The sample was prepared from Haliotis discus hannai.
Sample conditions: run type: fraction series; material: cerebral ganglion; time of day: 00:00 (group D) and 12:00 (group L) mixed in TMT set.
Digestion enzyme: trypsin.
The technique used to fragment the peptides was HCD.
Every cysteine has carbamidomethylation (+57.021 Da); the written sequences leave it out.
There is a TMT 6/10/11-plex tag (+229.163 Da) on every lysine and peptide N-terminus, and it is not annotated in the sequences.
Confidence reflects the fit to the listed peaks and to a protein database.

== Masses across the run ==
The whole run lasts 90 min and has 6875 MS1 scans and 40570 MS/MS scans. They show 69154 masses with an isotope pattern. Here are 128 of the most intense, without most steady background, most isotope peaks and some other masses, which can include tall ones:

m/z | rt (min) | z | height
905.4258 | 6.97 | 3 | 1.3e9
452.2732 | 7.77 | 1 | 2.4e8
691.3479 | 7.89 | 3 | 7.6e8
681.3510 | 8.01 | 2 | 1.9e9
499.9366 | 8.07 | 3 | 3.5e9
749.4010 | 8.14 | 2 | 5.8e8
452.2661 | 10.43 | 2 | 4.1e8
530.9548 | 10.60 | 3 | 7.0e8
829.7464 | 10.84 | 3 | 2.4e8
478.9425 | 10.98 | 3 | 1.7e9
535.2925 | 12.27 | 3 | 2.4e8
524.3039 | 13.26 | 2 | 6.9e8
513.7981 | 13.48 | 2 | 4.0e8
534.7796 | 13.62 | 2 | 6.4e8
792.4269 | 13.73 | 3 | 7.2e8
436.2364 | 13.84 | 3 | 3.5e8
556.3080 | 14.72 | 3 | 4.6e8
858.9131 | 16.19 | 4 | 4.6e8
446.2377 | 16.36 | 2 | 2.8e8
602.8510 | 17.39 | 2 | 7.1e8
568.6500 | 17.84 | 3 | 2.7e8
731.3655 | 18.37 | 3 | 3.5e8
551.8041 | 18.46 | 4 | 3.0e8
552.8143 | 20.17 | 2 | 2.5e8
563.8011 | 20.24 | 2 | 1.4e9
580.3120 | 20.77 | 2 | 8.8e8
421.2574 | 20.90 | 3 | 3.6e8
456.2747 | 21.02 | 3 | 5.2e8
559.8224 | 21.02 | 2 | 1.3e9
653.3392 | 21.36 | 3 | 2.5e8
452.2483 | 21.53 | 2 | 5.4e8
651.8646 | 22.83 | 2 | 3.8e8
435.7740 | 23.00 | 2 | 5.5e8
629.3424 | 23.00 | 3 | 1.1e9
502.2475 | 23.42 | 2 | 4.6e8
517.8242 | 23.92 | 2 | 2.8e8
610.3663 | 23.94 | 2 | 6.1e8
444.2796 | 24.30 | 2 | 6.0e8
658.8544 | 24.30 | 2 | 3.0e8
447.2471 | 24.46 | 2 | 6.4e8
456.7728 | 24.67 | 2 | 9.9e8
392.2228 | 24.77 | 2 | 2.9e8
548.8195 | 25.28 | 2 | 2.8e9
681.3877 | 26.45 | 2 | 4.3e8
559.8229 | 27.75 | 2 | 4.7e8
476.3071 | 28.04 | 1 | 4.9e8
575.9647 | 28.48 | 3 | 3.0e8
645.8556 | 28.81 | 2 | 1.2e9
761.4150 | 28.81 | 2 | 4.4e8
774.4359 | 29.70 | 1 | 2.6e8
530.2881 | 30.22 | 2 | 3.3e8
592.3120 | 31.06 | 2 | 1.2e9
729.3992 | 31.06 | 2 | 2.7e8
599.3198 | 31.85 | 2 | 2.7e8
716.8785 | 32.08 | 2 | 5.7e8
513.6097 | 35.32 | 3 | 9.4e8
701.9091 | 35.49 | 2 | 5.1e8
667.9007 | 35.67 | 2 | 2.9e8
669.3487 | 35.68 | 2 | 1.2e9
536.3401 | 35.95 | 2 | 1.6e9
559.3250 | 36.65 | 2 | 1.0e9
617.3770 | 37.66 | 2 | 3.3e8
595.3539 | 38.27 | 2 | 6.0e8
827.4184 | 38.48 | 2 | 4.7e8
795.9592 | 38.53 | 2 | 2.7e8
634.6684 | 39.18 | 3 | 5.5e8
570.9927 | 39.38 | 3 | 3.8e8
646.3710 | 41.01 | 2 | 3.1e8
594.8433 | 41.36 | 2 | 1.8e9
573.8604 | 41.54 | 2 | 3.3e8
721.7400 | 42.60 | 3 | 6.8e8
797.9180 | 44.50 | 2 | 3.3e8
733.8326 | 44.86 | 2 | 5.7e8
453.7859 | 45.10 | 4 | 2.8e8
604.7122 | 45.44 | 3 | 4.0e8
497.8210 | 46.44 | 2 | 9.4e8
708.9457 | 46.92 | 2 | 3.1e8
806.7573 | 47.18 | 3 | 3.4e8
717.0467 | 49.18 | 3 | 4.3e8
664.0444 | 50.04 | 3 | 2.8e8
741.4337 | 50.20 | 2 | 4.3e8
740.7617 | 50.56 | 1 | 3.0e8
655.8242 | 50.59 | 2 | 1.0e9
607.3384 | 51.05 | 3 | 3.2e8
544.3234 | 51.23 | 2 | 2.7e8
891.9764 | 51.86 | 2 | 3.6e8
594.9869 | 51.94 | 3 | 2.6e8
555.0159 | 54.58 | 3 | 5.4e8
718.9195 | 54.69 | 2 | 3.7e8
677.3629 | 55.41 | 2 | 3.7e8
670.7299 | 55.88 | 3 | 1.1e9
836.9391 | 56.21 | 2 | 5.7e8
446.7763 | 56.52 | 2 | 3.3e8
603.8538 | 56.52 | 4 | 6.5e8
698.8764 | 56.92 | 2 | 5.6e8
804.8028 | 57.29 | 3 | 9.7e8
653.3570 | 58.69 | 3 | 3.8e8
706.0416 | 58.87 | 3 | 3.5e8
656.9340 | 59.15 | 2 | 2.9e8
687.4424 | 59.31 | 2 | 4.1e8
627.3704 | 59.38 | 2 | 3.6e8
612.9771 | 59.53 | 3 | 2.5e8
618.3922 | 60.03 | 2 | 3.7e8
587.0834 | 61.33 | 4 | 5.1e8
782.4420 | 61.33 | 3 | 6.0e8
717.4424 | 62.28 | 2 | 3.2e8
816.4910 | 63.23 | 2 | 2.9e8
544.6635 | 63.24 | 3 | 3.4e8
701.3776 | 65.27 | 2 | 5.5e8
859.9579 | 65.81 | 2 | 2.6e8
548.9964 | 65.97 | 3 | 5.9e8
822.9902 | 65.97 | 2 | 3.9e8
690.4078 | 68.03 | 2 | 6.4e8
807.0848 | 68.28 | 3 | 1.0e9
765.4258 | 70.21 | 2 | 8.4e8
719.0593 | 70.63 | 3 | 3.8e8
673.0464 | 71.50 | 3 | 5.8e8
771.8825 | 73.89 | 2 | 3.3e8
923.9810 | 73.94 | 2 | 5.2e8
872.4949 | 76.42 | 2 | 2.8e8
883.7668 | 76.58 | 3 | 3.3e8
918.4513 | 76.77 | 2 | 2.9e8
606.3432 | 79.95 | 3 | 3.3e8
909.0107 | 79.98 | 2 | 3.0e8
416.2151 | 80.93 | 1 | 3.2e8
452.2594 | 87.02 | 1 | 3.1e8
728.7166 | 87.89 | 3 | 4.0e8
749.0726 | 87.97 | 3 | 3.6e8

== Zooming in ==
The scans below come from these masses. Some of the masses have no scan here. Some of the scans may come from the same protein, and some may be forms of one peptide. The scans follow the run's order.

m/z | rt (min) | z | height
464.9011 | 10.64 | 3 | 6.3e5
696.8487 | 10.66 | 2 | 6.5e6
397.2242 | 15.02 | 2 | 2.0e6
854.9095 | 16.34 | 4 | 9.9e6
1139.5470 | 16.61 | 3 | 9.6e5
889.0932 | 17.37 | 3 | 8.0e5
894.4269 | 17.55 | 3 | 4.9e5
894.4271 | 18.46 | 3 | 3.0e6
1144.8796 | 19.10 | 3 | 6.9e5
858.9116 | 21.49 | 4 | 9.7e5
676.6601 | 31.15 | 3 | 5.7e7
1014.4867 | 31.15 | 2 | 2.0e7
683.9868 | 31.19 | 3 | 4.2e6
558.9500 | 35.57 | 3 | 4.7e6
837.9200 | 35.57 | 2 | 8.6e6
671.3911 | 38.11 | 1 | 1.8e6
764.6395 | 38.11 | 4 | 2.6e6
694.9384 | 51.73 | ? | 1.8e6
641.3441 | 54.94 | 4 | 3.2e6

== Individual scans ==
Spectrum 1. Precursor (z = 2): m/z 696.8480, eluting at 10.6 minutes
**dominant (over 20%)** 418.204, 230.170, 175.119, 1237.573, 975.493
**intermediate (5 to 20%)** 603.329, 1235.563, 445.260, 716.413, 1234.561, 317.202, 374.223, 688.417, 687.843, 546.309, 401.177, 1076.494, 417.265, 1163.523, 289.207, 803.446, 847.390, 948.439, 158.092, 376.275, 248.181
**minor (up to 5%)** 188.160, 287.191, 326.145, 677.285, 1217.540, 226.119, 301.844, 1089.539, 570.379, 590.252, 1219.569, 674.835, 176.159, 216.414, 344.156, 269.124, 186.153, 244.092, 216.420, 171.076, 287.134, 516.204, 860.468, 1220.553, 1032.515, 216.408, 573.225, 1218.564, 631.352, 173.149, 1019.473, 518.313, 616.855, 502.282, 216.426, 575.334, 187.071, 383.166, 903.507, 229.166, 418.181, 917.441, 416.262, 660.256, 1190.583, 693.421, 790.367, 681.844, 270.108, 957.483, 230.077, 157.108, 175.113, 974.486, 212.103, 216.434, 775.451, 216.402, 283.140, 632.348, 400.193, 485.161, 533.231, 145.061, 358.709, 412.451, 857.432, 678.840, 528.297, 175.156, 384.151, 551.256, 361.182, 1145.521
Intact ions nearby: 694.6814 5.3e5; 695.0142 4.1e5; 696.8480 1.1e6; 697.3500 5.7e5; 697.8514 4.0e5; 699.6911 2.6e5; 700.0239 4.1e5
Call: SGATGLSGDGGER
Assignment confidence: secure, 99%
Marked peaks: int. SG = 145.061 | y1-H2O = 157.108 | y1-NH3 = 158.092 | y1 = 175.119 | int. GE = 187.071 | int. GDG = 230.077 | cleaved tag = 230.170 | int. GGE = 244.092 | y2-NH3 = 287.134 | a1 = 289.207 | b1 = 317.202 | y3-NH3 = 344.156 | y3 = 361.182 | b2 = 374.223 | y4-H2O = 400.193 | y4-NH3 = 401.177 | a3 = 417.265 | y4 = 418.204 | b3 = 445.260 | y5-NH3 = 516.204 | a4 = 518.313 | b4-H2O = 528.297 | y5 = 533.231 | b4 = 546.309 | y6-NH3 = 573.225 | a5 = 575.334 | y6 = 590.252 | b5 = 603.329 | y7-NH3 = 660.256 | y7 = 677.285 | parent-H2O^2 = 687.843 | a6 = 688.417 | b6 = 716.413 | a7 = 775.451 | y8 = 790.367 | b7 = 803.446 | y9 = 847.390 | b8 = 860.468 | y10 = 948.439 | b9-H2O = 957.483 | b9 = 975.493 | y11 = 1019.473 | b10 = 1032.515 | y12 = 1076.494 | b11 = 1089.539

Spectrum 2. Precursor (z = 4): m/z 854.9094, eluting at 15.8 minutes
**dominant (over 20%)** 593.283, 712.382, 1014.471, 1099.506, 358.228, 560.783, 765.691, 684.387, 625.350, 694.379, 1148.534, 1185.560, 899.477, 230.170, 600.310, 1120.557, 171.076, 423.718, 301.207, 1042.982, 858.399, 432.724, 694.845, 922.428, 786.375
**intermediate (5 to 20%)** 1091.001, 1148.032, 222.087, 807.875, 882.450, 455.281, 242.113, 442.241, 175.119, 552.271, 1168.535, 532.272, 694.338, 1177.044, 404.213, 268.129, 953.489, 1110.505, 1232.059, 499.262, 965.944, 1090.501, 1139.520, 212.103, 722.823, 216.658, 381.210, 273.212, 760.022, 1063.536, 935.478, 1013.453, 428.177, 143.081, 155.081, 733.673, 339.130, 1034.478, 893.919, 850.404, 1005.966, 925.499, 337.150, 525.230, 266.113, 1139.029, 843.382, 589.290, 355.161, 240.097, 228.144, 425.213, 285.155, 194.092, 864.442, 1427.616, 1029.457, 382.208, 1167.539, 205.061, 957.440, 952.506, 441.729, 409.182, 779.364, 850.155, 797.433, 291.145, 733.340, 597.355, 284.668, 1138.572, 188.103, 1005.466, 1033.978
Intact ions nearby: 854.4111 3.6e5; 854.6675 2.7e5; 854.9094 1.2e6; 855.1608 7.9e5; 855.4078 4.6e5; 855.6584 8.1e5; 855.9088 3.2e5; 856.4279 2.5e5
Call: AGPP[Oxidation]GSP[Oxidation]GAQGPPGPSGATGLSGDGGERGETGPP[Oxidation]GR
Assignment confidence: favoured, 70%
Marked peaks: int. P[Oxidation]G-CO = 143.081 | int. GP = 155.081 | int. P[Oxidation]G = 171.076 | y1 = 175.119 | cleaved tag = 230.170 | int. P[Oxidation]GA = 242.113 | int. GPP[Oxidation] = 268.129 | a1 = 273.212 | b1 = 301.207 | int. PP[Oxidation]GS = 355.161 | b2 = 358.228 | y4-NH3 = 425.213 | int. P[Oxidation]GSP[Oxidation]G = 428.177 | y4 = 442.241 | b3 = 455.281 | y5 = 499.262 | int. PP[Oxidation]GSP[Oxidation]G = 525.230 | y12^2 = 593.283 | a5 = 597.355 | y6 = 600.310 | b5 = 625.350 | a6 = 684.387 | b6 = 712.382 | y15^2 = 722.823 | y16^2 = 779.364 | y8 = 786.375 | y17^2 = 807.875 | parent-H2O^4 = 850.404 | y18^2 = 858.399 | b8-H2O = 864.442 | b8 = 882.450 | y19^2 = 893.919 | y20^2 = 922.428 | a9 = 925.499 | b9-H2O = 935.478 | b9 = 953.489 | y21-NH3^2 = 957.440 | y21^2 = 965.944 | y22-H2O^2 = 1005.466 | y22-NH3^2 = 1005.966 | y22^2 = 1014.471 | y23-H2O^2 = 1033.978 | y23-NH3^2 = 1034.478 | y23^2 = 1042.982 | b10-H2O = 1063.536 | b11-H2O = 1120.557 | b11 = 1138.572 | y12-H2O = 1167.539 | y26^2 = 1168.535 | y12 = 1185.560 | y15-NH3 = 1427.616

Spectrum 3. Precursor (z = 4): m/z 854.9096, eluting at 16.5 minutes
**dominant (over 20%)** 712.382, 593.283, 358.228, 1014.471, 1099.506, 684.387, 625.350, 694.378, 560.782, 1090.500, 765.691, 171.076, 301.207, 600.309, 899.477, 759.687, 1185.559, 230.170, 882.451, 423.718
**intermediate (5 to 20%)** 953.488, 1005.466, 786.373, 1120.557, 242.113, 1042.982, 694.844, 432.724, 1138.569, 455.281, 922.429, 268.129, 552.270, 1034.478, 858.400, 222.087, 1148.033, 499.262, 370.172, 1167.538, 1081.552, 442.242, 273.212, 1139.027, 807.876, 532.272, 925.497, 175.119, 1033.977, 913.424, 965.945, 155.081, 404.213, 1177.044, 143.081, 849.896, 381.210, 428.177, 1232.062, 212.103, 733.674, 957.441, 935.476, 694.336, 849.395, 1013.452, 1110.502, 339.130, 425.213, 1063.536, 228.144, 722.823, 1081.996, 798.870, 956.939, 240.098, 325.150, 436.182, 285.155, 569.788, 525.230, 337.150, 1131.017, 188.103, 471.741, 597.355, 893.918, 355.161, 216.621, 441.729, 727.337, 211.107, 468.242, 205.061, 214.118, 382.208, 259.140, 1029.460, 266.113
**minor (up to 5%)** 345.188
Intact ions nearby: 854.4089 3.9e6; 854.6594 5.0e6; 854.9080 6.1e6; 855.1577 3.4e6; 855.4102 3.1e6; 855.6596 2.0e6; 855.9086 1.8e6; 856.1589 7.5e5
Call: AGPP[Oxidation]GSP[Oxidation]GAQGPPGPSGATGLSGDGGERGETGPP[Oxidation]GR
Assignment confidence: favoured, 70%
Marked peaks: int. P[Oxidation]G-CO = 143.081 | int. GP = 155.081 | int. P[Oxidation]G = 171.076 | y1 = 175.119 | int. PP[Oxidation] = 211.107 | cleaved tag = 230.170 | int. P[Oxidation]GA = 242.113 | int. GPP[Oxidation] = 268.129 | a1 = 273.212 | b1 = 301.207 | int. GPP[Oxidation]G = 325.150 | y3 = 345.188 | int. PP[Oxidation]GS = 355.161 | b2 = 358.228 | int. P[Oxidation]GAQ = 370.172 | y4-NH3 = 425.213 | int. P[Oxidation]GSP[Oxidation]G = 428.177 | y4 = 442.242 | b3 = 455.281 | y9^2 = 471.741 | y5 = 499.262 | int. PP[Oxidation]GSP[Oxidation]G = 525.230 | y12^2 = 593.283 | a5 = 597.355 | y6 = 600.309 | b5 = 625.350 | a6 = 684.387 | b6-H2O = 694.378 | b6 = 712.382 | y15^2 = 722.823 | y8 = 786.373 | y17-H2O^2 = 798.870 | y17^2 = 807.876 | y18-H2O^2 = 849.395 | y18-H2O^2+i = 849.896 | y18^2 = 858.400 | b8 = 882.451 | y19^2 = 893.918 | y20-H2O^2 = 913.424 | y20^2 = 922.429 | a9 = 925.497 | b9-H2O = 935.476 | b9 = 953.488 | y21-H2O^2 = 956.939 | y21-NH3^2 = 957.441 | y21^2 = 965.945 | y22-H2O^2 = 1005.466 | y22^2 = 1014.471 | y23-H2O^2 = 1033.977 | y23-NH3^2 = 1034.478 | y23^2 = 1042.982 | b10-H2O = 1063.536 | b10 = 1081.552 | b11-H2O = 1120.557 | b11 = 1138.569 | y12-H2O = 1167.538 | y12 = 1185.559

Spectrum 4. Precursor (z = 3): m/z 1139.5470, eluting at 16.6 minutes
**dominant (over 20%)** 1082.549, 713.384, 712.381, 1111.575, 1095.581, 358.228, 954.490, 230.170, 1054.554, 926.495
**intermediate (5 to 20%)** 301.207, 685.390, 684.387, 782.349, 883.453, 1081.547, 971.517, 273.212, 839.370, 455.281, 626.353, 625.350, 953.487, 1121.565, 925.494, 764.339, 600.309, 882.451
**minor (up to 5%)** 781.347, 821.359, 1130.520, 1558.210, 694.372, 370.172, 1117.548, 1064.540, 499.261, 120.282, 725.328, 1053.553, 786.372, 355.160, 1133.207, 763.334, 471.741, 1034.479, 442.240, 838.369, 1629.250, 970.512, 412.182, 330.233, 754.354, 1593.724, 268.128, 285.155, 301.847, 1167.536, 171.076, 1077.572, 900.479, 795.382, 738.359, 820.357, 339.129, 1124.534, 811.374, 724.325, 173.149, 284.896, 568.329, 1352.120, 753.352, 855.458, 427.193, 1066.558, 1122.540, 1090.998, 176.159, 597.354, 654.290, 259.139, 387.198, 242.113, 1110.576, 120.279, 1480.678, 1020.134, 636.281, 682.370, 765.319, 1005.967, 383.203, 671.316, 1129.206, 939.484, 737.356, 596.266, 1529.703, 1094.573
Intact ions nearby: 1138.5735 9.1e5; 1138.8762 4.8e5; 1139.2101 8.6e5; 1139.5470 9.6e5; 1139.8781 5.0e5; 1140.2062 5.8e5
Call: AGPP[Oxidation]GSP[Oxidation]GAQGPPGPSGATGLSGDGGERGETGPP[Oxidation]GR
Assignment confidence: outside chance, 35%
Marked peaks: cleaved tag = 230.170 | int. P[Oxidation]GA = 242.113 | int. GPP[Oxidation] = 268.128 | a1 = 273.212 | b1 = 301.207 | a2 = 330.233 | int. PP[Oxidation]GS = 355.160 | b2 = 358.228 | int. P[Oxidation]GAQ = 370.172 | int. P[Oxidation]GAQG = 427.193 | y4 = 442.240 | b3 = 455.281 | y9^2 = 471.741 | y5 = 499.261 | b4 = 568.329 | a5 = 597.354 | y6 = 600.309 | b5 = 625.350 | a6 = 684.387 | b6-H2O = 694.372 | b6 = 712.381 | y8 = 786.372 | b8 = 882.451 | a9 = 925.494 | b9 = 953.487 | a10 = 1053.553 | b10 = 1081.547

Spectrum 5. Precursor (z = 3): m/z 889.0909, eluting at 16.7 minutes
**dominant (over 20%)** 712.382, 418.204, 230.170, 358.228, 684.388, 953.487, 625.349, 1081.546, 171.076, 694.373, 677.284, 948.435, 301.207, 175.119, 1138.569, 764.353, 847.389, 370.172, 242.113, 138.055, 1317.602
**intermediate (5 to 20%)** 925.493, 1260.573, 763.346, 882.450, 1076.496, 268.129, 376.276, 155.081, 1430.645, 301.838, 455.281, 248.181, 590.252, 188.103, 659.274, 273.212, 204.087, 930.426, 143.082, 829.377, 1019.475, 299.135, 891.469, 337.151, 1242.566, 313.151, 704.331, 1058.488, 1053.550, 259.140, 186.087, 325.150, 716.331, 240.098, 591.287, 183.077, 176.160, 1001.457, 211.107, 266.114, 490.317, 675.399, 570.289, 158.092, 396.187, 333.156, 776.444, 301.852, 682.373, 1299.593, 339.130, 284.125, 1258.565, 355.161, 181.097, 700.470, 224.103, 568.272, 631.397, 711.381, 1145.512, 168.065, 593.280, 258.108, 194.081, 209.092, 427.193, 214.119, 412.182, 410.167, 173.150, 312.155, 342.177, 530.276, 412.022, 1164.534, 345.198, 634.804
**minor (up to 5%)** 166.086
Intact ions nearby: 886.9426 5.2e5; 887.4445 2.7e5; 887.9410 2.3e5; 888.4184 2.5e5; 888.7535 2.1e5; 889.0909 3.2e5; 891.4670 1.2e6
Compared with scan 1, the neutral mass is about 1272.57 Da heavier. The peaks in common include scan 1's y1, y4, y6, y7, y9, y10, y11 and y12.
Call: AGPP[Oxidation]GSP[Oxidation]GAQGPP[Oxidation]GPSGATGLSGDGGER
Assignment confidence: favoured, 70%
Marked peaks: int. P[Oxidation]G-CO = 143.082 | int. GP = 155.081 | y1-NH3 = 158.092 | int. P[Oxidation]G = 171.076 | y1 = 175.119 | y3^2 = 181.097 | int. QG = 186.087 | int. PP[Oxidation] = 211.107 | cleaved tag = 230.170 | int. P[Oxidation]GS-H2O = 240.098 | int. P[Oxidation]GA = 242.113 | int. P[Oxidation]GS = 258.108 | int. GPP[Oxidation] = 268.129 | a1 = 273.212 | int. GPSG = 299.135 | b1 = 301.207 | int. PSGA = 313.151 | int. GPP[Oxidation]G = 325.150 | int. PP[Oxidation]GS = 355.161 | b2 = 358.228 | int. P[Oxidation]GAQ = 370.172 | int. QGPP[Oxidation] = 396.187 | int. P[Oxidation]GPSG = 412.182 | y4 = 418.204 | int. P[Oxidation]GAQG = 427.193 | b3 = 455.281 | y6 = 590.252 | b5 = 625.349 | y7-H2O = 659.274 | y7 = 677.284 | a6 = 684.388 | b6-H2O = 694.373 | b6 = 712.382 | y17^2 = 764.353 | y9-H2O = 829.377 | y9 = 847.389 | b8 = 882.450 | a9 = 925.493 | y10-H2O = 930.426 | y10 = 948.435 | b9 = 953.487 | y11-H2O = 1001.457 | y11 = 1019.475 | a10 = 1053.550 | y12-H2O = 1058.488 | y12 = 1076.496 | b10 = 1081.546 | b11 = 1138.569 | y13-H2O = 1145.512 | y14-H2O = 1242.566 | y14 = 1260.573 | y15-H2O = 1299.593 | y15 = 1317.602 | y16 = 1430.645

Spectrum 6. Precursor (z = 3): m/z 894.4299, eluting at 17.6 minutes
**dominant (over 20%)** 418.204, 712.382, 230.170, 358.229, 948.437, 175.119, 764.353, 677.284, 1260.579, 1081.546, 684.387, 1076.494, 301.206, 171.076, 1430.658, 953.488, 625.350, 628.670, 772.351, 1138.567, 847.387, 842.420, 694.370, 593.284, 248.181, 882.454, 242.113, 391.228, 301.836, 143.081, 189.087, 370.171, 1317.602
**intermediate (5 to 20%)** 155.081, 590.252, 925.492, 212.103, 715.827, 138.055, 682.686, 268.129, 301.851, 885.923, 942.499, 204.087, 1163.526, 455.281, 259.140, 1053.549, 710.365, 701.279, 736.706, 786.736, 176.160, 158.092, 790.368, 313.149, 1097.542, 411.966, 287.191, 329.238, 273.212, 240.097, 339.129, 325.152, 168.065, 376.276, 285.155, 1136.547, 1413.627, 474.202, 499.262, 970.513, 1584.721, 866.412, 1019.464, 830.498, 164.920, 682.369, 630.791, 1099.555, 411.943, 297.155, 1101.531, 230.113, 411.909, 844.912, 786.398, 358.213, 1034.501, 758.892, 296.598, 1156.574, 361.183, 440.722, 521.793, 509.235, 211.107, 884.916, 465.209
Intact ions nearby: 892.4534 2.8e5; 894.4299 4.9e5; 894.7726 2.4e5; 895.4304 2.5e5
Against scan 1, the neutral mass is about 1288.59 Da heavier. The peaks in common include that scan's y4, y6, y7, y8, y9, y10, y11 and y12.
Call: AGPP[Oxidation]GSP[Oxidation]GAQGP[Oxidation]P[Oxidation]GPSGATGLSGDGGER
Assignment confidence: favoured, 75%
Marked peaks: int. P[Oxidation]G-CO = 143.081 | int. GP = 155.081 | y1-NH3 = 158.092 | int. P[Oxidation]G = 171.076 | y1 = 175.119 | int. PP[Oxidation] = 211.107 | int. GAT-H2O = 212.103 | int. GAT = 230.113 | cleaved tag = 230.170 | int. P[Oxidation]GA = 242.113 | int. GPP[Oxidation] = 268.129 | a1 = 273.212 | b1 = 301.206 | int. PSGA = 313.149 | int. GPP[Oxidation]G = 325.152 | b2 = 358.229 | y3 = 361.183 | int. P[Oxidation]GAQ = 370.171 | y4 = 418.204 | b3 = 455.281 | y6 = 590.252 | b5 = 625.350 | y14^2 = 630.791 | y7 = 677.284 | a6 = 684.387 | b6-H2O = 694.370 | b6 = 712.382 | y16^2 = 715.827 | y17^2 = 772.351 | y8 = 790.368 | y9 = 847.387 | b8 = 882.454 | a9 = 925.492 | y10 = 948.437 | b9 = 953.488 | y11 = 1019.464 | a10 = 1053.549 | y12 = 1076.494 | b10 = 1081.546 | b11 = 1138.567 | y13 = 1163.526 | y14 = 1260.579 | y15 = 1317.602 | y16-NH3 = 1413.627 | y16 = 1430.658

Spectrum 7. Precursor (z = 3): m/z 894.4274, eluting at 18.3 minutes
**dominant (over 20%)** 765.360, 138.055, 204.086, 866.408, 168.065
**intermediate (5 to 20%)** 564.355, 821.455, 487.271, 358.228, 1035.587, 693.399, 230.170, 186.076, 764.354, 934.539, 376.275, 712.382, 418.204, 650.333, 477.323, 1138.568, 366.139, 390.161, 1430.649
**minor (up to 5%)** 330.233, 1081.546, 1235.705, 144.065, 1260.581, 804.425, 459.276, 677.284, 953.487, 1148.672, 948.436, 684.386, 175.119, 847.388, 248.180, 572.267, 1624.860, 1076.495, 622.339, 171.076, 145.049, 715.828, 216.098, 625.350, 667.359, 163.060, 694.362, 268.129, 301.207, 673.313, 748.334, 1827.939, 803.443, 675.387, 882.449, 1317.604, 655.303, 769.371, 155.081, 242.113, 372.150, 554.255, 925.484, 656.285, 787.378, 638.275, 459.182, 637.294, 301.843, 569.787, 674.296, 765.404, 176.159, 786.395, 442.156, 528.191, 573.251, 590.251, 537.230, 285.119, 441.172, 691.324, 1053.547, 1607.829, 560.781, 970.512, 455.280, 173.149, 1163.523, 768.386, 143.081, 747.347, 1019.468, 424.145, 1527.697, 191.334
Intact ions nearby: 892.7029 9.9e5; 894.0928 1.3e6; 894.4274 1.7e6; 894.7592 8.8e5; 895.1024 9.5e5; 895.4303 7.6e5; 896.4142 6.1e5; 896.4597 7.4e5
Relative to scan 1, this peptide measures about 1288.58 Da heavier. The peaks in common include scan 1's y1, y4, y6, y7, y9, y10, y11 and y12.
Call: AGPP[Oxidation]GSP[Oxidation]GAQGP[Oxidation]P[Oxidation]GPSGATGLSGDGGER
Assignment confidence: favoured, 75%
Marked peaks: y1 = 175.119 | cleaved tag = 230.170 | b1 = 301.207 | a2 = 330.233 | b2 = 358.228 | y4 = 418.204 | b3 = 455.280 | y6 = 590.251 | b5 = 625.350 | y7 = 677.284 | a6 = 684.386 | b6 = 712.382 | y16^2 = 715.828 | y9 = 847.388 | b8 = 882.449 | y10 = 948.436 | b9 = 953.487 | y11 = 1019.468 | a10 = 1053.547 | y12 = 1076.495 | b10 = 1081.546 | b11 = 1138.568 | y13 = 1163.523 | y14 = 1260.581 | y15 = 1317.604 | y16 = 1430.649

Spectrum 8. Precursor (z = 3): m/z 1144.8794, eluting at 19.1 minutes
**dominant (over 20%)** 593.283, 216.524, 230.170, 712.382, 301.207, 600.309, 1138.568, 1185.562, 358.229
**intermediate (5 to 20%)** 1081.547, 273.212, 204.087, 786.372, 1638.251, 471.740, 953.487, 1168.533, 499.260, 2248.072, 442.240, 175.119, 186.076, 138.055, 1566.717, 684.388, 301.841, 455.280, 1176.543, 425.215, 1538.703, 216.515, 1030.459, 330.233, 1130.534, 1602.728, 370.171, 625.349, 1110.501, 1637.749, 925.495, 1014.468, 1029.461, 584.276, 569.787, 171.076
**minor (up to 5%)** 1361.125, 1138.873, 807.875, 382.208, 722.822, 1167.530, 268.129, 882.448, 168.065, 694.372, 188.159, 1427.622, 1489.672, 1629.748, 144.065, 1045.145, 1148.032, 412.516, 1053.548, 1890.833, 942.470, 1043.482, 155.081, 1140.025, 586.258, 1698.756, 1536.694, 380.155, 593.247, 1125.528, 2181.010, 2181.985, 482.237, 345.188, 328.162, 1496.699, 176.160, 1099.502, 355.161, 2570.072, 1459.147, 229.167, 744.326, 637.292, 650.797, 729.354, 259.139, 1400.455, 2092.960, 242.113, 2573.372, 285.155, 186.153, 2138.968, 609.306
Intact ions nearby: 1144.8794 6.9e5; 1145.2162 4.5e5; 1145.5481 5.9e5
Call: AGPP[Oxidation]GSP[Oxidation]GAQGPP[Oxidation]GPSGATGLSGDGGERGETGPP[Oxidation]GR
Assignment confidence: favoured, 75%
Marked peaks: int. GP = 155.081 | int. P[Oxidation]G = 171.076 | y1 = 175.119 | cleaved tag = 230.170 | int. P[Oxidation]GA = 242.113 | int. GPP[Oxidation] = 268.129 | a1 = 273.212 | b1 = 301.207 | y3-NH3 = 328.162 | a2 = 330.233 | y3 = 345.188 | int. PP[Oxidation]GS = 355.161 | b2 = 358.229 | int. P[Oxidation]GAQ = 370.171 | y4-NH3 = 425.215 | y4 = 442.240 | b3 = 455.280 | y9^2 = 471.740 | y5-NH3 = 482.237 | y5 = 499.260 | y12-H2O^2 = 584.276 | y12^2 = 593.283 | y6 = 600.309 | b5 = 625.349 | y13^2 = 650.797 | a6 = 684.388 | b6-H2O = 694.372 | b6 = 712.382 | y15^2 = 722.822 | y7 = 729.354 | y8 = 786.372 | y17^2 = 807.875 | b8 = 882.448 | a9 = 925.495 | y9 = 942.470 | b9 = 953.487 | y22^2 = 1014.468 | a10 = 1053.548 | b10 = 1081.547 | y24^2 = 1099.502 | b11 = 1138.568 | parent-H2O^3 = 1138.873 | y25^2 = 1148.032 | y12-NH3 = 1168.533 | y26^2 = 1176.543 | y12 = 1185.562 | y30^2 = 1361.125 | y15-NH3 = 1427.622 | y33^2 = 1489.672 | y35^2 = 1566.717 | b35^2 = 1629.748 | y18-NH3 = 1698.756 | b24 = 2248.072

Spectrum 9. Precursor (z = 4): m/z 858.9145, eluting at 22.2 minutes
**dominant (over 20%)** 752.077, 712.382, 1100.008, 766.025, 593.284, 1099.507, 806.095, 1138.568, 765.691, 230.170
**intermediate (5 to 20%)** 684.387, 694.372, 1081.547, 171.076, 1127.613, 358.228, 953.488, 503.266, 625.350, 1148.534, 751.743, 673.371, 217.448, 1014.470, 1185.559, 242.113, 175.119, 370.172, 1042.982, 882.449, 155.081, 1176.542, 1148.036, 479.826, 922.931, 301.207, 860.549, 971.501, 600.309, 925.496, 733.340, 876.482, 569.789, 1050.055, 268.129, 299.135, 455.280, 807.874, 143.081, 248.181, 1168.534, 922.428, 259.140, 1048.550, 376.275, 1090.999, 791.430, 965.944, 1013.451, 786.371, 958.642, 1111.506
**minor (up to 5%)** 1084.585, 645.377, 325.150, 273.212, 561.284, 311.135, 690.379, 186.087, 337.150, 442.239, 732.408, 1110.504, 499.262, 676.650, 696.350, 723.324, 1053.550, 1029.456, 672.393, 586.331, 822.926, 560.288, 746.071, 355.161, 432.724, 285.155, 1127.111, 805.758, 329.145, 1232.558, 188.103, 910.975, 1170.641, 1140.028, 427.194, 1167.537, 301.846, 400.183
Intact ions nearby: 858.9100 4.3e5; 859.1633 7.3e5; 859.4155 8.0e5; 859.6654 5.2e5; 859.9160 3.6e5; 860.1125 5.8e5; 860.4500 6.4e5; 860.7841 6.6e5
Call: AGPP[Oxidation]GSP[Oxidation]GAQGPP[Oxidation]GPSGATGLSGDGGERGETGPP[Oxidation]GR
Assignment confidence: favoured, 70%
Marked peaks: y1 = 175.119 | cleaved tag = 230.170 | int. P[Oxidation]GA = 242.113 | int. GPP[Oxidation] = 268.129 | a1 = 273.212 | int. GPSG = 299.135 | b1 = 301.207 | int. GPP[Oxidation]G = 325.150 | int. SP[Oxidation]GA = 329.145 | int. PP[Oxidation]GS = 355.161 | b2 = 358.228 | int. P[Oxidation]GAQ = 370.172 | int. P[Oxidation]GAQG = 427.194 | y4 = 442.239 | b3 = 455.280 | y5 = 499.262 | y12^2 = 593.284 | y6 = 600.309 | b5 = 625.350 | y22^3 = 676.650 | a6 = 684.387 | b6-H2O = 694.372 | b6 = 712.382 | y24^3 = 733.340 | y25^3 = 765.691 | y25^3+i = 766.025 | y8 = 786.371 | y17^2 = 807.874 | b8 = 882.449 | y20^2 = 922.428 | y20^2+i = 922.931 | a9 = 925.496 | b9 = 953.488 | y21^2 = 965.944 | y22^2 = 1014.470 | y23^2 = 1042.982 | a10 = 1053.550 | b10 = 1081.547 | y24-NH3^2 = 1090.999 | y24^2 = 1099.507 | y24^2+i = 1100.008 | y11-NH3 = 1111.506 | b11 = 1138.568 | y25^2 = 1148.036 | y25^2+i = 1148.534 | y12-NH3 = 1168.534 | y26^2 = 1176.542 | y12 = 1185.559

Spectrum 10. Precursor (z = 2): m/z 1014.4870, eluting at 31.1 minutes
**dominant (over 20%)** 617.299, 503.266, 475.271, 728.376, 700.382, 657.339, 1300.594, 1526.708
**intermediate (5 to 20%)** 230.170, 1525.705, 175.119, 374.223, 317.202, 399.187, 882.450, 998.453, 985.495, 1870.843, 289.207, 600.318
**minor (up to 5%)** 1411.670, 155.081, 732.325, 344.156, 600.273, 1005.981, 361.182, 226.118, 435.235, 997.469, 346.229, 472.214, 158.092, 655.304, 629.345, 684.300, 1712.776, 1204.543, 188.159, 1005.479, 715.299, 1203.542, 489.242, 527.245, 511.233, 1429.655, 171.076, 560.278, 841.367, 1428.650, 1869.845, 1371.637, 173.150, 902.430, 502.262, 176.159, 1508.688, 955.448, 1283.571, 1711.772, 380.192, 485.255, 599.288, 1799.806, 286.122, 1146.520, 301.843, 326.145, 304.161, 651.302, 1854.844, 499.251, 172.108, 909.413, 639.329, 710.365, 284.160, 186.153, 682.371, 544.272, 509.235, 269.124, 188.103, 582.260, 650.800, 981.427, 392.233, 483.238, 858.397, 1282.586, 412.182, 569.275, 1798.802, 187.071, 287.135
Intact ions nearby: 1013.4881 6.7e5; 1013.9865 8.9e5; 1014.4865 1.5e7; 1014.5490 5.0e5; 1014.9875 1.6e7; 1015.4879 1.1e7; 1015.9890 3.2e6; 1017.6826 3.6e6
Call: SGEPGAPGMP[Oxidation]GLDGAQGER
Assignment confidence: probable, 95%
Not ruled out: SGEPGAPGM[Oxidation]PGLDGAQGER - outside chance, 5%
Positional isomers that this scan does not fully resolve.
Marked peaks (top candidate): int. PG = 155.081 | y1-NH3 = 158.092 | int. P[Oxidation]G = 171.076 | y1 = 175.119 | int. GE = 187.071 | int. PGA = 226.118 | cleaved tag = 230.170 | int. P[Oxidation]GL = 284.160 | int. PGM = 286.122 | y2-NH3 = 287.135 | a1 = 289.207 | y2 = 304.161 | b1 = 317.202 | y3-NH3 = 344.156 | a2 = 346.229 | y3 = 361.182 | b2 = 374.223 | int. PGAPG = 380.192 | int. P[Oxidation]GLD = 399.187 | y4-NH3 = 472.214 | a3 = 475.271 | b3-H2O = 485.255 | y4 = 489.242 | b3 = 503.266 | int. PGAPGM = 511.233 | int. P[Oxidation]GLDGA = 527.245 | y5 = 560.278 | int. PGMP[Oxidation]GL = 569.275 | y6-H2O = 599.288 | y6-NH3 = 600.273 | b4 = 600.318 | y6 = 617.299 | a5 = 629.345 | b5-H2O = 639.329 | y13^2 = 650.800 | y13^2+i = 651.302 | b5 = 657.339 | a6 = 700.382 | b6-H2O = 710.365 | y7-NH3 = 715.299 | b6 = 728.376 | y7 = 732.325 | b8 = 882.450 | y9 = 902.430 | y10-H2O = 997.469 | y10-NH3 = 998.453 | parent-H2O^2 = 1005.479 | parent-NH3^2 = 1005.981 | y11 = 1146.520 | y12 = 1203.542 | y12+i = 1204.543 | y13-H2O = 1282.586 | y13-NH3 = 1283.571 | y13 = 1300.594 | y14 = 1371.637 | b13 = 1411.670 | y15 = 1428.650 | y15+i = 1429.655 | y16-NH3 = 1508.688 | y16 = 1525.705 | y16+i = 1526.708 | y18 = 1711.772 | y18+i = 1712.776

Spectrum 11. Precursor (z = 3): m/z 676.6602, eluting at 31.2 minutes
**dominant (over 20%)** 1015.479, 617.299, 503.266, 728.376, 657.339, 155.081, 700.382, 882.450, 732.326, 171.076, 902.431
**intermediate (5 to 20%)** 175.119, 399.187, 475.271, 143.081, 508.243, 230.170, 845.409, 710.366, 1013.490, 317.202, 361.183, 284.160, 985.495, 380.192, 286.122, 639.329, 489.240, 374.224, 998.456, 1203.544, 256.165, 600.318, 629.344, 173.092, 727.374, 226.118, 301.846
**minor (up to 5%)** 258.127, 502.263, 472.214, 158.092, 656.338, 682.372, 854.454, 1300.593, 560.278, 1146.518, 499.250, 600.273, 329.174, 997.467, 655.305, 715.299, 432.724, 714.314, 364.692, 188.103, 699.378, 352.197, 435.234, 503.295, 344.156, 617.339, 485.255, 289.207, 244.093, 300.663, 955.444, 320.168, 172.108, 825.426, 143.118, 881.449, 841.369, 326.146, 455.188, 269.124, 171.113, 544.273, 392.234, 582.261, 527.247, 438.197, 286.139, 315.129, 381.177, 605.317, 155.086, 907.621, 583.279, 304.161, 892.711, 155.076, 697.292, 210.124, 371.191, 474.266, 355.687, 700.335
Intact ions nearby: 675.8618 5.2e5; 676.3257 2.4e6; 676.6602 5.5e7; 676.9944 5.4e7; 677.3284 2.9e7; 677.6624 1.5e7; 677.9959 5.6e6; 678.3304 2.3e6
The same neutral mass as scan 10, in a different charge state and at about the same time. Recurring here: that scan's y4, y5, y6, y7, y9, y11, y12 and y13.
Call: SGEPGAPGMP[Oxidation]GLDGAQGER
Assignment confidence: secure, 99%
Marked peaks: int. P[Oxidation]G-CO = 143.081 | int. GL-CO = 143.118 | int. PG = 155.081 | y1-NH3 = 158.092 | int. P[Oxidation]G = 171.076 | int. GL = 171.113 | y1 = 175.119 | int. PGA = 226.118 | cleaved tag = 230.170 | int. DGA = 244.093 | int. P[Oxidation]GL = 284.160 | int. PGM = 286.122 | int. GLD = 286.139 | a1 = 289.207 | y2 = 304.161 | int. QGE = 315.129 | b1 = 317.202 | y3-NH3 = 344.156 | y3 = 361.183 | b2 = 374.224 | int. PGAPG = 380.192 | int. P[Oxidation]GLD = 399.187 | y4-NH3 = 472.214 | a3 = 475.271 | b3-H2O = 485.255 | y4 = 489.240 | b3 = 503.266 | y10^2 = 508.243 | int. P[Oxidation]GLDGA = 527.247 | y5 = 560.278 | y6-NH3 = 600.273 | b4 = 600.318 | y6 = 617.299 | a5 = 629.344 | b5-H2O = 639.329 | b5 = 657.339 | a6 = 700.382 | b6-H2O = 710.366 | y7-H2O = 714.314 | y7-NH3 = 715.299 | b6 = 728.376 | y7 = 732.326 | b7 = 825.426 | y8 = 845.409 | a8 = 854.454 | b8 = 882.450 | y9 = 902.431 | a9 = 985.495 | y10-H2O = 997.467 | y10-NH3 = 998.456 | b9 = 1013.490 | y10 = 1015.479 | y11 = 1146.518 | y12 = 1203.544 | y13 = 1300.593

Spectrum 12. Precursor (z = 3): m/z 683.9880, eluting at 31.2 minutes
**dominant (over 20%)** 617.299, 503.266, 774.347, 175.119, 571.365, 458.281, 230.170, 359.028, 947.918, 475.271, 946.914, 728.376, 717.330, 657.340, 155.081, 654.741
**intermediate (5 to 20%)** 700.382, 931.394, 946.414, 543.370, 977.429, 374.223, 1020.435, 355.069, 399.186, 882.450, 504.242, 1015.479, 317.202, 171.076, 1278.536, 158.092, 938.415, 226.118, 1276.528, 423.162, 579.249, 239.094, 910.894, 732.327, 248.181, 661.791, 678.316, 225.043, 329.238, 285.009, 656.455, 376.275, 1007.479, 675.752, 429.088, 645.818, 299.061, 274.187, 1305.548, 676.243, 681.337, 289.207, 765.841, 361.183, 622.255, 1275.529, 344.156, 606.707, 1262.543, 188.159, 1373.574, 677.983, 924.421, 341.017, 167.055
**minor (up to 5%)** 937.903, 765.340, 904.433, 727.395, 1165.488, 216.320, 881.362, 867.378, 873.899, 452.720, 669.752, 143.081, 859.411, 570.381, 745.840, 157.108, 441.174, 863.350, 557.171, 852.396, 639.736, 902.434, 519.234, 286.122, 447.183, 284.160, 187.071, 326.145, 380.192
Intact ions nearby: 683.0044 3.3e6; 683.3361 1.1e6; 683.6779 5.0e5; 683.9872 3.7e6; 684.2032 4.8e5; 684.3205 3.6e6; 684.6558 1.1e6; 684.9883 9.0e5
Relative to scan 10, this peptide measures about 21.98 Da heavier. Recurring here: scan 10's b2, b3, b5, b6, b8, y1, y3 and y6. Shifted by that mass, divided by the ion's charge: scan 10's y9 to 924.421, y13^2 to 661.791.
Call: SGEPGAPGMP[Oxidation]GLDGAQGER + a sodium ion in place of a proton (+21.982 Da) (site open)
Assignment confidence: probable, 90%
Marked peaks: y1-H2O = 157.108 | y1-NH3 = 158.092 | y1 = 175.119 | int. PGA = 226.118 | cleaved tag = 230.170 | int. P[Oxidation]GL = 284.160 | int. PGM = 286.122 | a1 = 289.207 | b1 = 317.202 | y3-NH3 = 344.156 | y3 = 361.183 | b2 = 374.223 | int. PGAPG = 380.192 | a3 = 475.271 | b3 = 503.266 | y10^2 = 519.234 | y6 = 617.299 | b5 = 657.340 | y13^2 = 661.791 | parent-H2O^3 = 677.983 | parent-NH3^3 = 678.316 | a6 = 700.382 | b6 = 728.376 | y16-H2O^2 = 765.340 | y16-NH3^2 = 765.841 | y16^2 = 774.347 | b8 = 882.450 | y9 = 924.421 | y10-NH3 = 1020.435 | y13-NH3 = 1305.548

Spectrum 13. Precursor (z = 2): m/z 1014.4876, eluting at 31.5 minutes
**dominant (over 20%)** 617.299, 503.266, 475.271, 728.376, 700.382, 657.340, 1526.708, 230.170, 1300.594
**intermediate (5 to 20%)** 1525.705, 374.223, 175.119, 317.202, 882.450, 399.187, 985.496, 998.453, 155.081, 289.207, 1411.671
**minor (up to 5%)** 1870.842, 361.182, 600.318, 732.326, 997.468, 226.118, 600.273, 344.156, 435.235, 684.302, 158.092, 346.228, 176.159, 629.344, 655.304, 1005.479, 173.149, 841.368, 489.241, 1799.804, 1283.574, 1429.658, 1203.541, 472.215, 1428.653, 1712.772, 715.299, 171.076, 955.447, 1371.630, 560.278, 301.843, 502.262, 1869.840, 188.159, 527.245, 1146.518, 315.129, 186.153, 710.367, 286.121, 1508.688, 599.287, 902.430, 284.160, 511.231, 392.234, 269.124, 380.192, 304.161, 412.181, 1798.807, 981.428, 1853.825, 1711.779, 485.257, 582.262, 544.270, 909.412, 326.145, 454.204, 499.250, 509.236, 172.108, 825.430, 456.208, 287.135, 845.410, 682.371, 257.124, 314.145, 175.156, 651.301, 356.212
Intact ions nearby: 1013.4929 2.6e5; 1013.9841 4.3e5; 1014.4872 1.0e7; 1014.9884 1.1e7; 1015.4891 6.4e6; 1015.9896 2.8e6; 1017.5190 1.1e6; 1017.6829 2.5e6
The same precursor as scan 10 and at about the same time. Recurring here: that scan's y9, y11, y12, y13, y14, y15, y16 and y18.
Call: SGEPGAPGMP[Oxidation]GLDGAQGER
Assignment confidence: probable, 90%
Not ruled out: SGEPGAPGM[Oxidation]PGLDGAQGER - outside chance, 5%
Positional isomers that this scan does not fully resolve.
Marked peaks (top candidate): int. PG = 155.081 | y1-NH3 = 158.092 | int. P[Oxidation]G = 171.076 | y1 = 175.119 | int. PGA = 226.118 | cleaved tag = 230.170 | int. GAQ = 257.124 | int. P[Oxidation]GL = 284.160 | int. PGM = 286.121 | y2-NH3 = 287.135 | a1 = 289.207 | y2 = 304.161 | int. GAQG = 314.145 | int. QGE = 315.129 | b1 = 317.202 | y3-NH3 = 344.156 | a2 = 346.228 | b2-H2O = 356.212 | y3 = 361.182 | b2 = 374.223 | int. PGAPG = 380.192 | int. P[Oxidation]GLD = 399.187 | int. P[Oxidation]GLDG = 456.208 | y4-NH3 = 472.215 | a3 = 475.271 | b3-H2O = 485.257 | y4 = 489.241 | b3 = 503.266 | int. PGAPGM = 511.231 | int. P[Oxidation]GLDGA = 527.245 | y5 = 560.278 | y6-H2O = 599.287 | y6-NH3 = 600.273 | b4 = 600.318 | y6 = 617.299 | a5 = 629.344 | b5 = 657.340 | a6 = 700.382 | b6-H2O = 710.367 | y7-NH3 = 715.299 | b6 = 728.376 | y7 = 732.326 | b7 = 825.430 | y8 = 845.410 | b8 = 882.450 | y9 = 902.430 | y10-H2O = 997.468 | y10-NH3 = 998.453 | parent-H2O^2 = 1005.479 | y11 = 1146.518 | y12 = 1203.541 | y13-NH3 = 1283.574 | y13 = 1300.594 | y14 = 1371.630 | b13 = 1411.671 | y15 = 1428.653 | y15+i = 1429.658 | y16-NH3 = 1508.688 | y16 = 1525.705 | y16+i = 1526.708 | y18 = 1711.779 | y18+i = 1712.772

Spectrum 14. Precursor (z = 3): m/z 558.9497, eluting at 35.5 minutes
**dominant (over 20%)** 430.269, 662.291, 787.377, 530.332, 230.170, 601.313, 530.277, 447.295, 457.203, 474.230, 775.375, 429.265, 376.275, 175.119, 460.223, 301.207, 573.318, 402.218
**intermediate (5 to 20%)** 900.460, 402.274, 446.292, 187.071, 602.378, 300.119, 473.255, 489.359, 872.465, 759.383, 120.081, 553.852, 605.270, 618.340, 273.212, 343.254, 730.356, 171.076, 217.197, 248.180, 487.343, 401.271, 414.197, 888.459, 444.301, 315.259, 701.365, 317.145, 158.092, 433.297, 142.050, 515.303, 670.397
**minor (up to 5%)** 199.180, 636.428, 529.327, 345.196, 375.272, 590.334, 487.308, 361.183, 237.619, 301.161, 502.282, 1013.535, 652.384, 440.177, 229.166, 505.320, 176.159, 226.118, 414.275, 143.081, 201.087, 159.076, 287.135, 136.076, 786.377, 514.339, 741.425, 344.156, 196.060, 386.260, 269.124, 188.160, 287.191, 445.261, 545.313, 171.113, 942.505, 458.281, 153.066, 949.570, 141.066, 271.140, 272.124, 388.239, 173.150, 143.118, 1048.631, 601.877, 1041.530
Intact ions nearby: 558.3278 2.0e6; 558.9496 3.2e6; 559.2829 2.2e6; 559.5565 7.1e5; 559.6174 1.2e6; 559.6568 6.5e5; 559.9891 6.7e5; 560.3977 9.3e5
Call: GDAGAQ[Deamidated]GLIGMP[Oxidation]GER
Assignment confidence: secure, 99%
Marked peaks: y1-NH3 = 158.092 | y1 = 175.119 | cleaved tag = 230.170 | y4^2 = 237.619 | y2-NH3 = 287.135 | b1 = 287.191 | int. P[Oxidation]GE = 300.119 | y3-NH3 = 344.156 | y3 = 361.183 | b2 = 402.218 | a3 = 445.261 | y4-NH3 = 457.203 | b3 = 473.255 | y4 = 474.230 | a4 = 502.282 | b4 = 530.277 | a5 = 573.318 | b5 = 601.313 | y5 = 605.270 | y6 = 662.291 | b6 = 730.356 | a7 = 759.383 | y7 = 775.375 | b7 = 787.377 | a8 = 872.465 | y8 = 888.459 | b8 = 900.460

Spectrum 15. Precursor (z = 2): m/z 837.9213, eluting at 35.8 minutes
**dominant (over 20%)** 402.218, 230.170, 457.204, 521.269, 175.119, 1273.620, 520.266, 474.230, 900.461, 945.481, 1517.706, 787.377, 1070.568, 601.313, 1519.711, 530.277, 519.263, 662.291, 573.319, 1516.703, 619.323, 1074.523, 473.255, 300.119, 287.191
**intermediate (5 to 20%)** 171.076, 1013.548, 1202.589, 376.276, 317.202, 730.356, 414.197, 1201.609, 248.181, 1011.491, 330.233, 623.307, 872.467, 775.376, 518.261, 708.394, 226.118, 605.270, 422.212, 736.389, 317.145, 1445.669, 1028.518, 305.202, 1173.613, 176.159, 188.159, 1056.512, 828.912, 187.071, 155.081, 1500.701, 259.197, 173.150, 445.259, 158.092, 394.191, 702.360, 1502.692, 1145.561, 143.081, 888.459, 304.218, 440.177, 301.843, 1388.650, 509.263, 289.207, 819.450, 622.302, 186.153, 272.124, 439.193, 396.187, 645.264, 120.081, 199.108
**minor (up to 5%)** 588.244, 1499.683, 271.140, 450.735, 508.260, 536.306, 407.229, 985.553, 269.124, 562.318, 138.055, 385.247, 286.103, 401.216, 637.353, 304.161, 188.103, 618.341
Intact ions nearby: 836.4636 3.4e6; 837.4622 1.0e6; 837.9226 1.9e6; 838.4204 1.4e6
Same neutral mass as scan 14, at another charge and at about the same time. Recurring here: that scan's b7, b8, y1, y4, y5, y6, y7 and y8.
Call: GDAGAQ[Deamidated]GLIGMP[Oxidation]GER
Assignment confidence: secure, 99%
Marked peaks: int. P[Oxidation]G-CO = 143.081 | y1-NH3 = 158.092 | int. P[Oxidation]G = 171.076 | y1 = 175.119 | int. DA = 187.071 | cleaved tag = 230.170 | a1 = 259.197 | b1 = 287.191 | int. P[Oxidation]GE = 300.119 | y2 = 304.161 | b2 = 402.218 | a3 = 445.259 | y4-NH3 = 457.204 | b3 = 473.255 | y4 = 474.230 | b4 = 530.277 | a5 = 573.319 | y5-NH3 = 588.244 | b5 = 601.313 | y5 = 605.270 | y6-NH3 = 645.264 | y6 = 662.291 | a6 = 702.360 | b6 = 730.356 | y7 = 775.376 | b7 = 787.377 | parent-H2O^2 = 828.912 | a8 = 872.467 | y8 = 888.459 | b8 = 900.461 | y9 = 945.481 | a9 = 985.553 | b9 = 1013.548 | y10-H2O = 1056.512 | b10 = 1070.568 | y10 = 1074.523 | y11 = 1145.561 | a11 = 1173.613 | b11 = 1201.609 | y12 = 1202.589 | y13 = 1273.620 | y14 = 1388.650

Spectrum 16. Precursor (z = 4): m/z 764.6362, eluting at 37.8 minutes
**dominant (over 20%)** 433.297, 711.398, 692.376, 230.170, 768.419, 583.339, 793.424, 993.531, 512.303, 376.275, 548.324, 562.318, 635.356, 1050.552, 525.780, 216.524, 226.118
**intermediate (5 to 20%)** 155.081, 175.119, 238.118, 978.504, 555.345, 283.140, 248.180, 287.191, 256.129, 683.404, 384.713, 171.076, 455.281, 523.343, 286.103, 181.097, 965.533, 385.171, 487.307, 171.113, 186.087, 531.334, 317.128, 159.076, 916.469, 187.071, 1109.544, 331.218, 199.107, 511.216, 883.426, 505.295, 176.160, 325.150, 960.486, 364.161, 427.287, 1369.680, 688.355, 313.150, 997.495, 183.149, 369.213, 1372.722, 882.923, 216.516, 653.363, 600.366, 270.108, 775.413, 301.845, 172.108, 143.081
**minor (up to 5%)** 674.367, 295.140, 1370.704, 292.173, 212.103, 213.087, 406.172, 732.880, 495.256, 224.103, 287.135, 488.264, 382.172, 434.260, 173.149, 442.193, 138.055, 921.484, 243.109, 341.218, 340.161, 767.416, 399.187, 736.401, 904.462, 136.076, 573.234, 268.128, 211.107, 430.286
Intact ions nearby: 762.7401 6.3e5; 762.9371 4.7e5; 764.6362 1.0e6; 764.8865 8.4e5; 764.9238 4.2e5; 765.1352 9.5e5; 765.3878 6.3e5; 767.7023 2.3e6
Call: GPAGAQGPQGPTGLSGPTGEMGQTGSDGK
Assignment confidence: secure, 99%
Marked peaks: int. GP = 155.081 | int. TG = 159.076 | int. GL = 171.113 | int. PT-H2O = 181.097 | int. QG = 186.087 | int. GE = 187.071 | int. PT = 199.107 | int. PQ = 226.118 | cleaved tag = 230.170 | int. GPT-H2O = 238.118 | int. GPT = 256.129 | int. QGP = 283.140 | int. GQT = 287.135 | b1 = 287.191 | int. GPTG = 313.150 | int. MGQ = 317.128 | int. GPQG = 340.161 | int. PTGL = 369.213 | y1 = 376.275 | int. PTGE = 385.171 | a3 = 427.287 | y2 = 433.297 | b3 = 455.281 | b4 = 512.303 | y3 = 548.324 | a5 = 555.345 | int. PTGEMG = 573.234 | b5 = 583.339 | y4 = 635.356 | y5-H2O = 674.367 | a6 = 683.404 | y5 = 692.376 | b6 = 711.398 | b7 = 768.419 | y6-H2O = 775.413 | y6 = 793.424 | y7-NH3 = 904.462 | y7 = 921.484 | y8-H2O = 960.486 | a9 = 965.533 | y8 = 978.504 | b9 = 993.531 | b10 = 1050.552 | y9 = 1109.544

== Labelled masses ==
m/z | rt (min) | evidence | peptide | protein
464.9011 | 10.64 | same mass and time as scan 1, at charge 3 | SGATGLSGDGGER | Type I collagen (A0A3G1ZIU1)
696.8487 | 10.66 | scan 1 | SGATGLSGDGGER | Type I collagen (A0A3G1ZIU1)
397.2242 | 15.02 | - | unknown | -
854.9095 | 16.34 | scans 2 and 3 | AGPP[Oxidation]GSP[Oxidation]GAQGPPGPSGATGLSGDGGERGETGPP[Oxidation]GR (uncertain) | Type I collagen (A0A3G1ZIU1), if the peptide is right
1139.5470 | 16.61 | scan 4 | AGPP[Oxidation]GSP[Oxidation]GAQGPPGPSGATGLSGDGGERGETGPP[Oxidation]GR (only a guess) | Type I collagen (A0A3G1ZIU1), if the peptide is right
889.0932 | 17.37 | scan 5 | AGPP[Oxidation]GSP[Oxidation]GAQGPP[Oxidation]GPSGATGLSGDGGER (uncertain) | Type I collagen (A0A3G1ZIU1), if the peptide is right
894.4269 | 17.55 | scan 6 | AGPP[Oxidation]GSP[Oxidation]GAQGP[Oxidation]P[Oxidation]GPSGATGLSGDGGER (uncertain) | Type I collagen (A0A3G1ZIU1), if the peptide is right
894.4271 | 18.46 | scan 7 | AGPP[Oxidation]GSP[Oxidation]GAQGP[Oxidation]P[Oxidation]GPSGATGLSGDGGER (uncertain) | Type I collagen (A0A3G1ZIU1), if the peptide is right
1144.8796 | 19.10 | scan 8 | AGPP[Oxidation]GSP[Oxidation]GAQGPP[Oxidation]GPSGATGLSGDGGERGETGPP[Oxidation]GR (uncertain) | Type I collagen (A0A3G1ZIU1), if the peptide is right
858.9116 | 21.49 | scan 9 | AGPP[Oxidation]GSP[Oxidation]GAQGPP[Oxidation]GPSGATGLSGDGGERGETGPP[Oxidation]GR (uncertain) | Type I collagen (A0A3G1ZIU1), if the peptide is right
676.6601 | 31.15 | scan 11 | SGEPGAPGMP[Oxidation]GLDGAQGER | Type I collagen (A0A3G1ZIU1)
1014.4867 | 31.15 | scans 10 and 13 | SGEPGAPGMP[Oxidation]GLDGAQGER (site uncertain) | Type I collagen (A0A3G1ZIU1)
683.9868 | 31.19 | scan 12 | SGEPGAPGMP[Oxidation]GLDGAQGER with a sodium ion in place of a proton (+21.982 Da); the site is not settled | Type I collagen (A0A3G1ZIU1)
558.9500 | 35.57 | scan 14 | GDAGAQ[Deamidated]GLIGMP[Oxidation]GER | Type I collagen (A0A3G1ZIU1)
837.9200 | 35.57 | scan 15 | GDAGAQ[Deamidated]GLIGMP[Oxidation]GER | Type I collagen (A0A3G1ZIU1)
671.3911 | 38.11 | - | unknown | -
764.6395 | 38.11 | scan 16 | GPAGAQGPQGPTGLSGPTGEMGQTGSDGK | Type I collagen (A0A3G1ZIU1)
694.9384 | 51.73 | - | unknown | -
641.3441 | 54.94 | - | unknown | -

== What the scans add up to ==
- Scans 1, 10, 11, 12, 13, 14, 15 and 16: 4 peptides of Type I collagen (A0A3G1ZIU1, Haliotis discus). These scans cover residues 655-669, 739-767, 834-846 and 855-873 of its 1378 residues. Scans 2, 3, 4, 5, 6, 7, 8 and 9 may belong here too.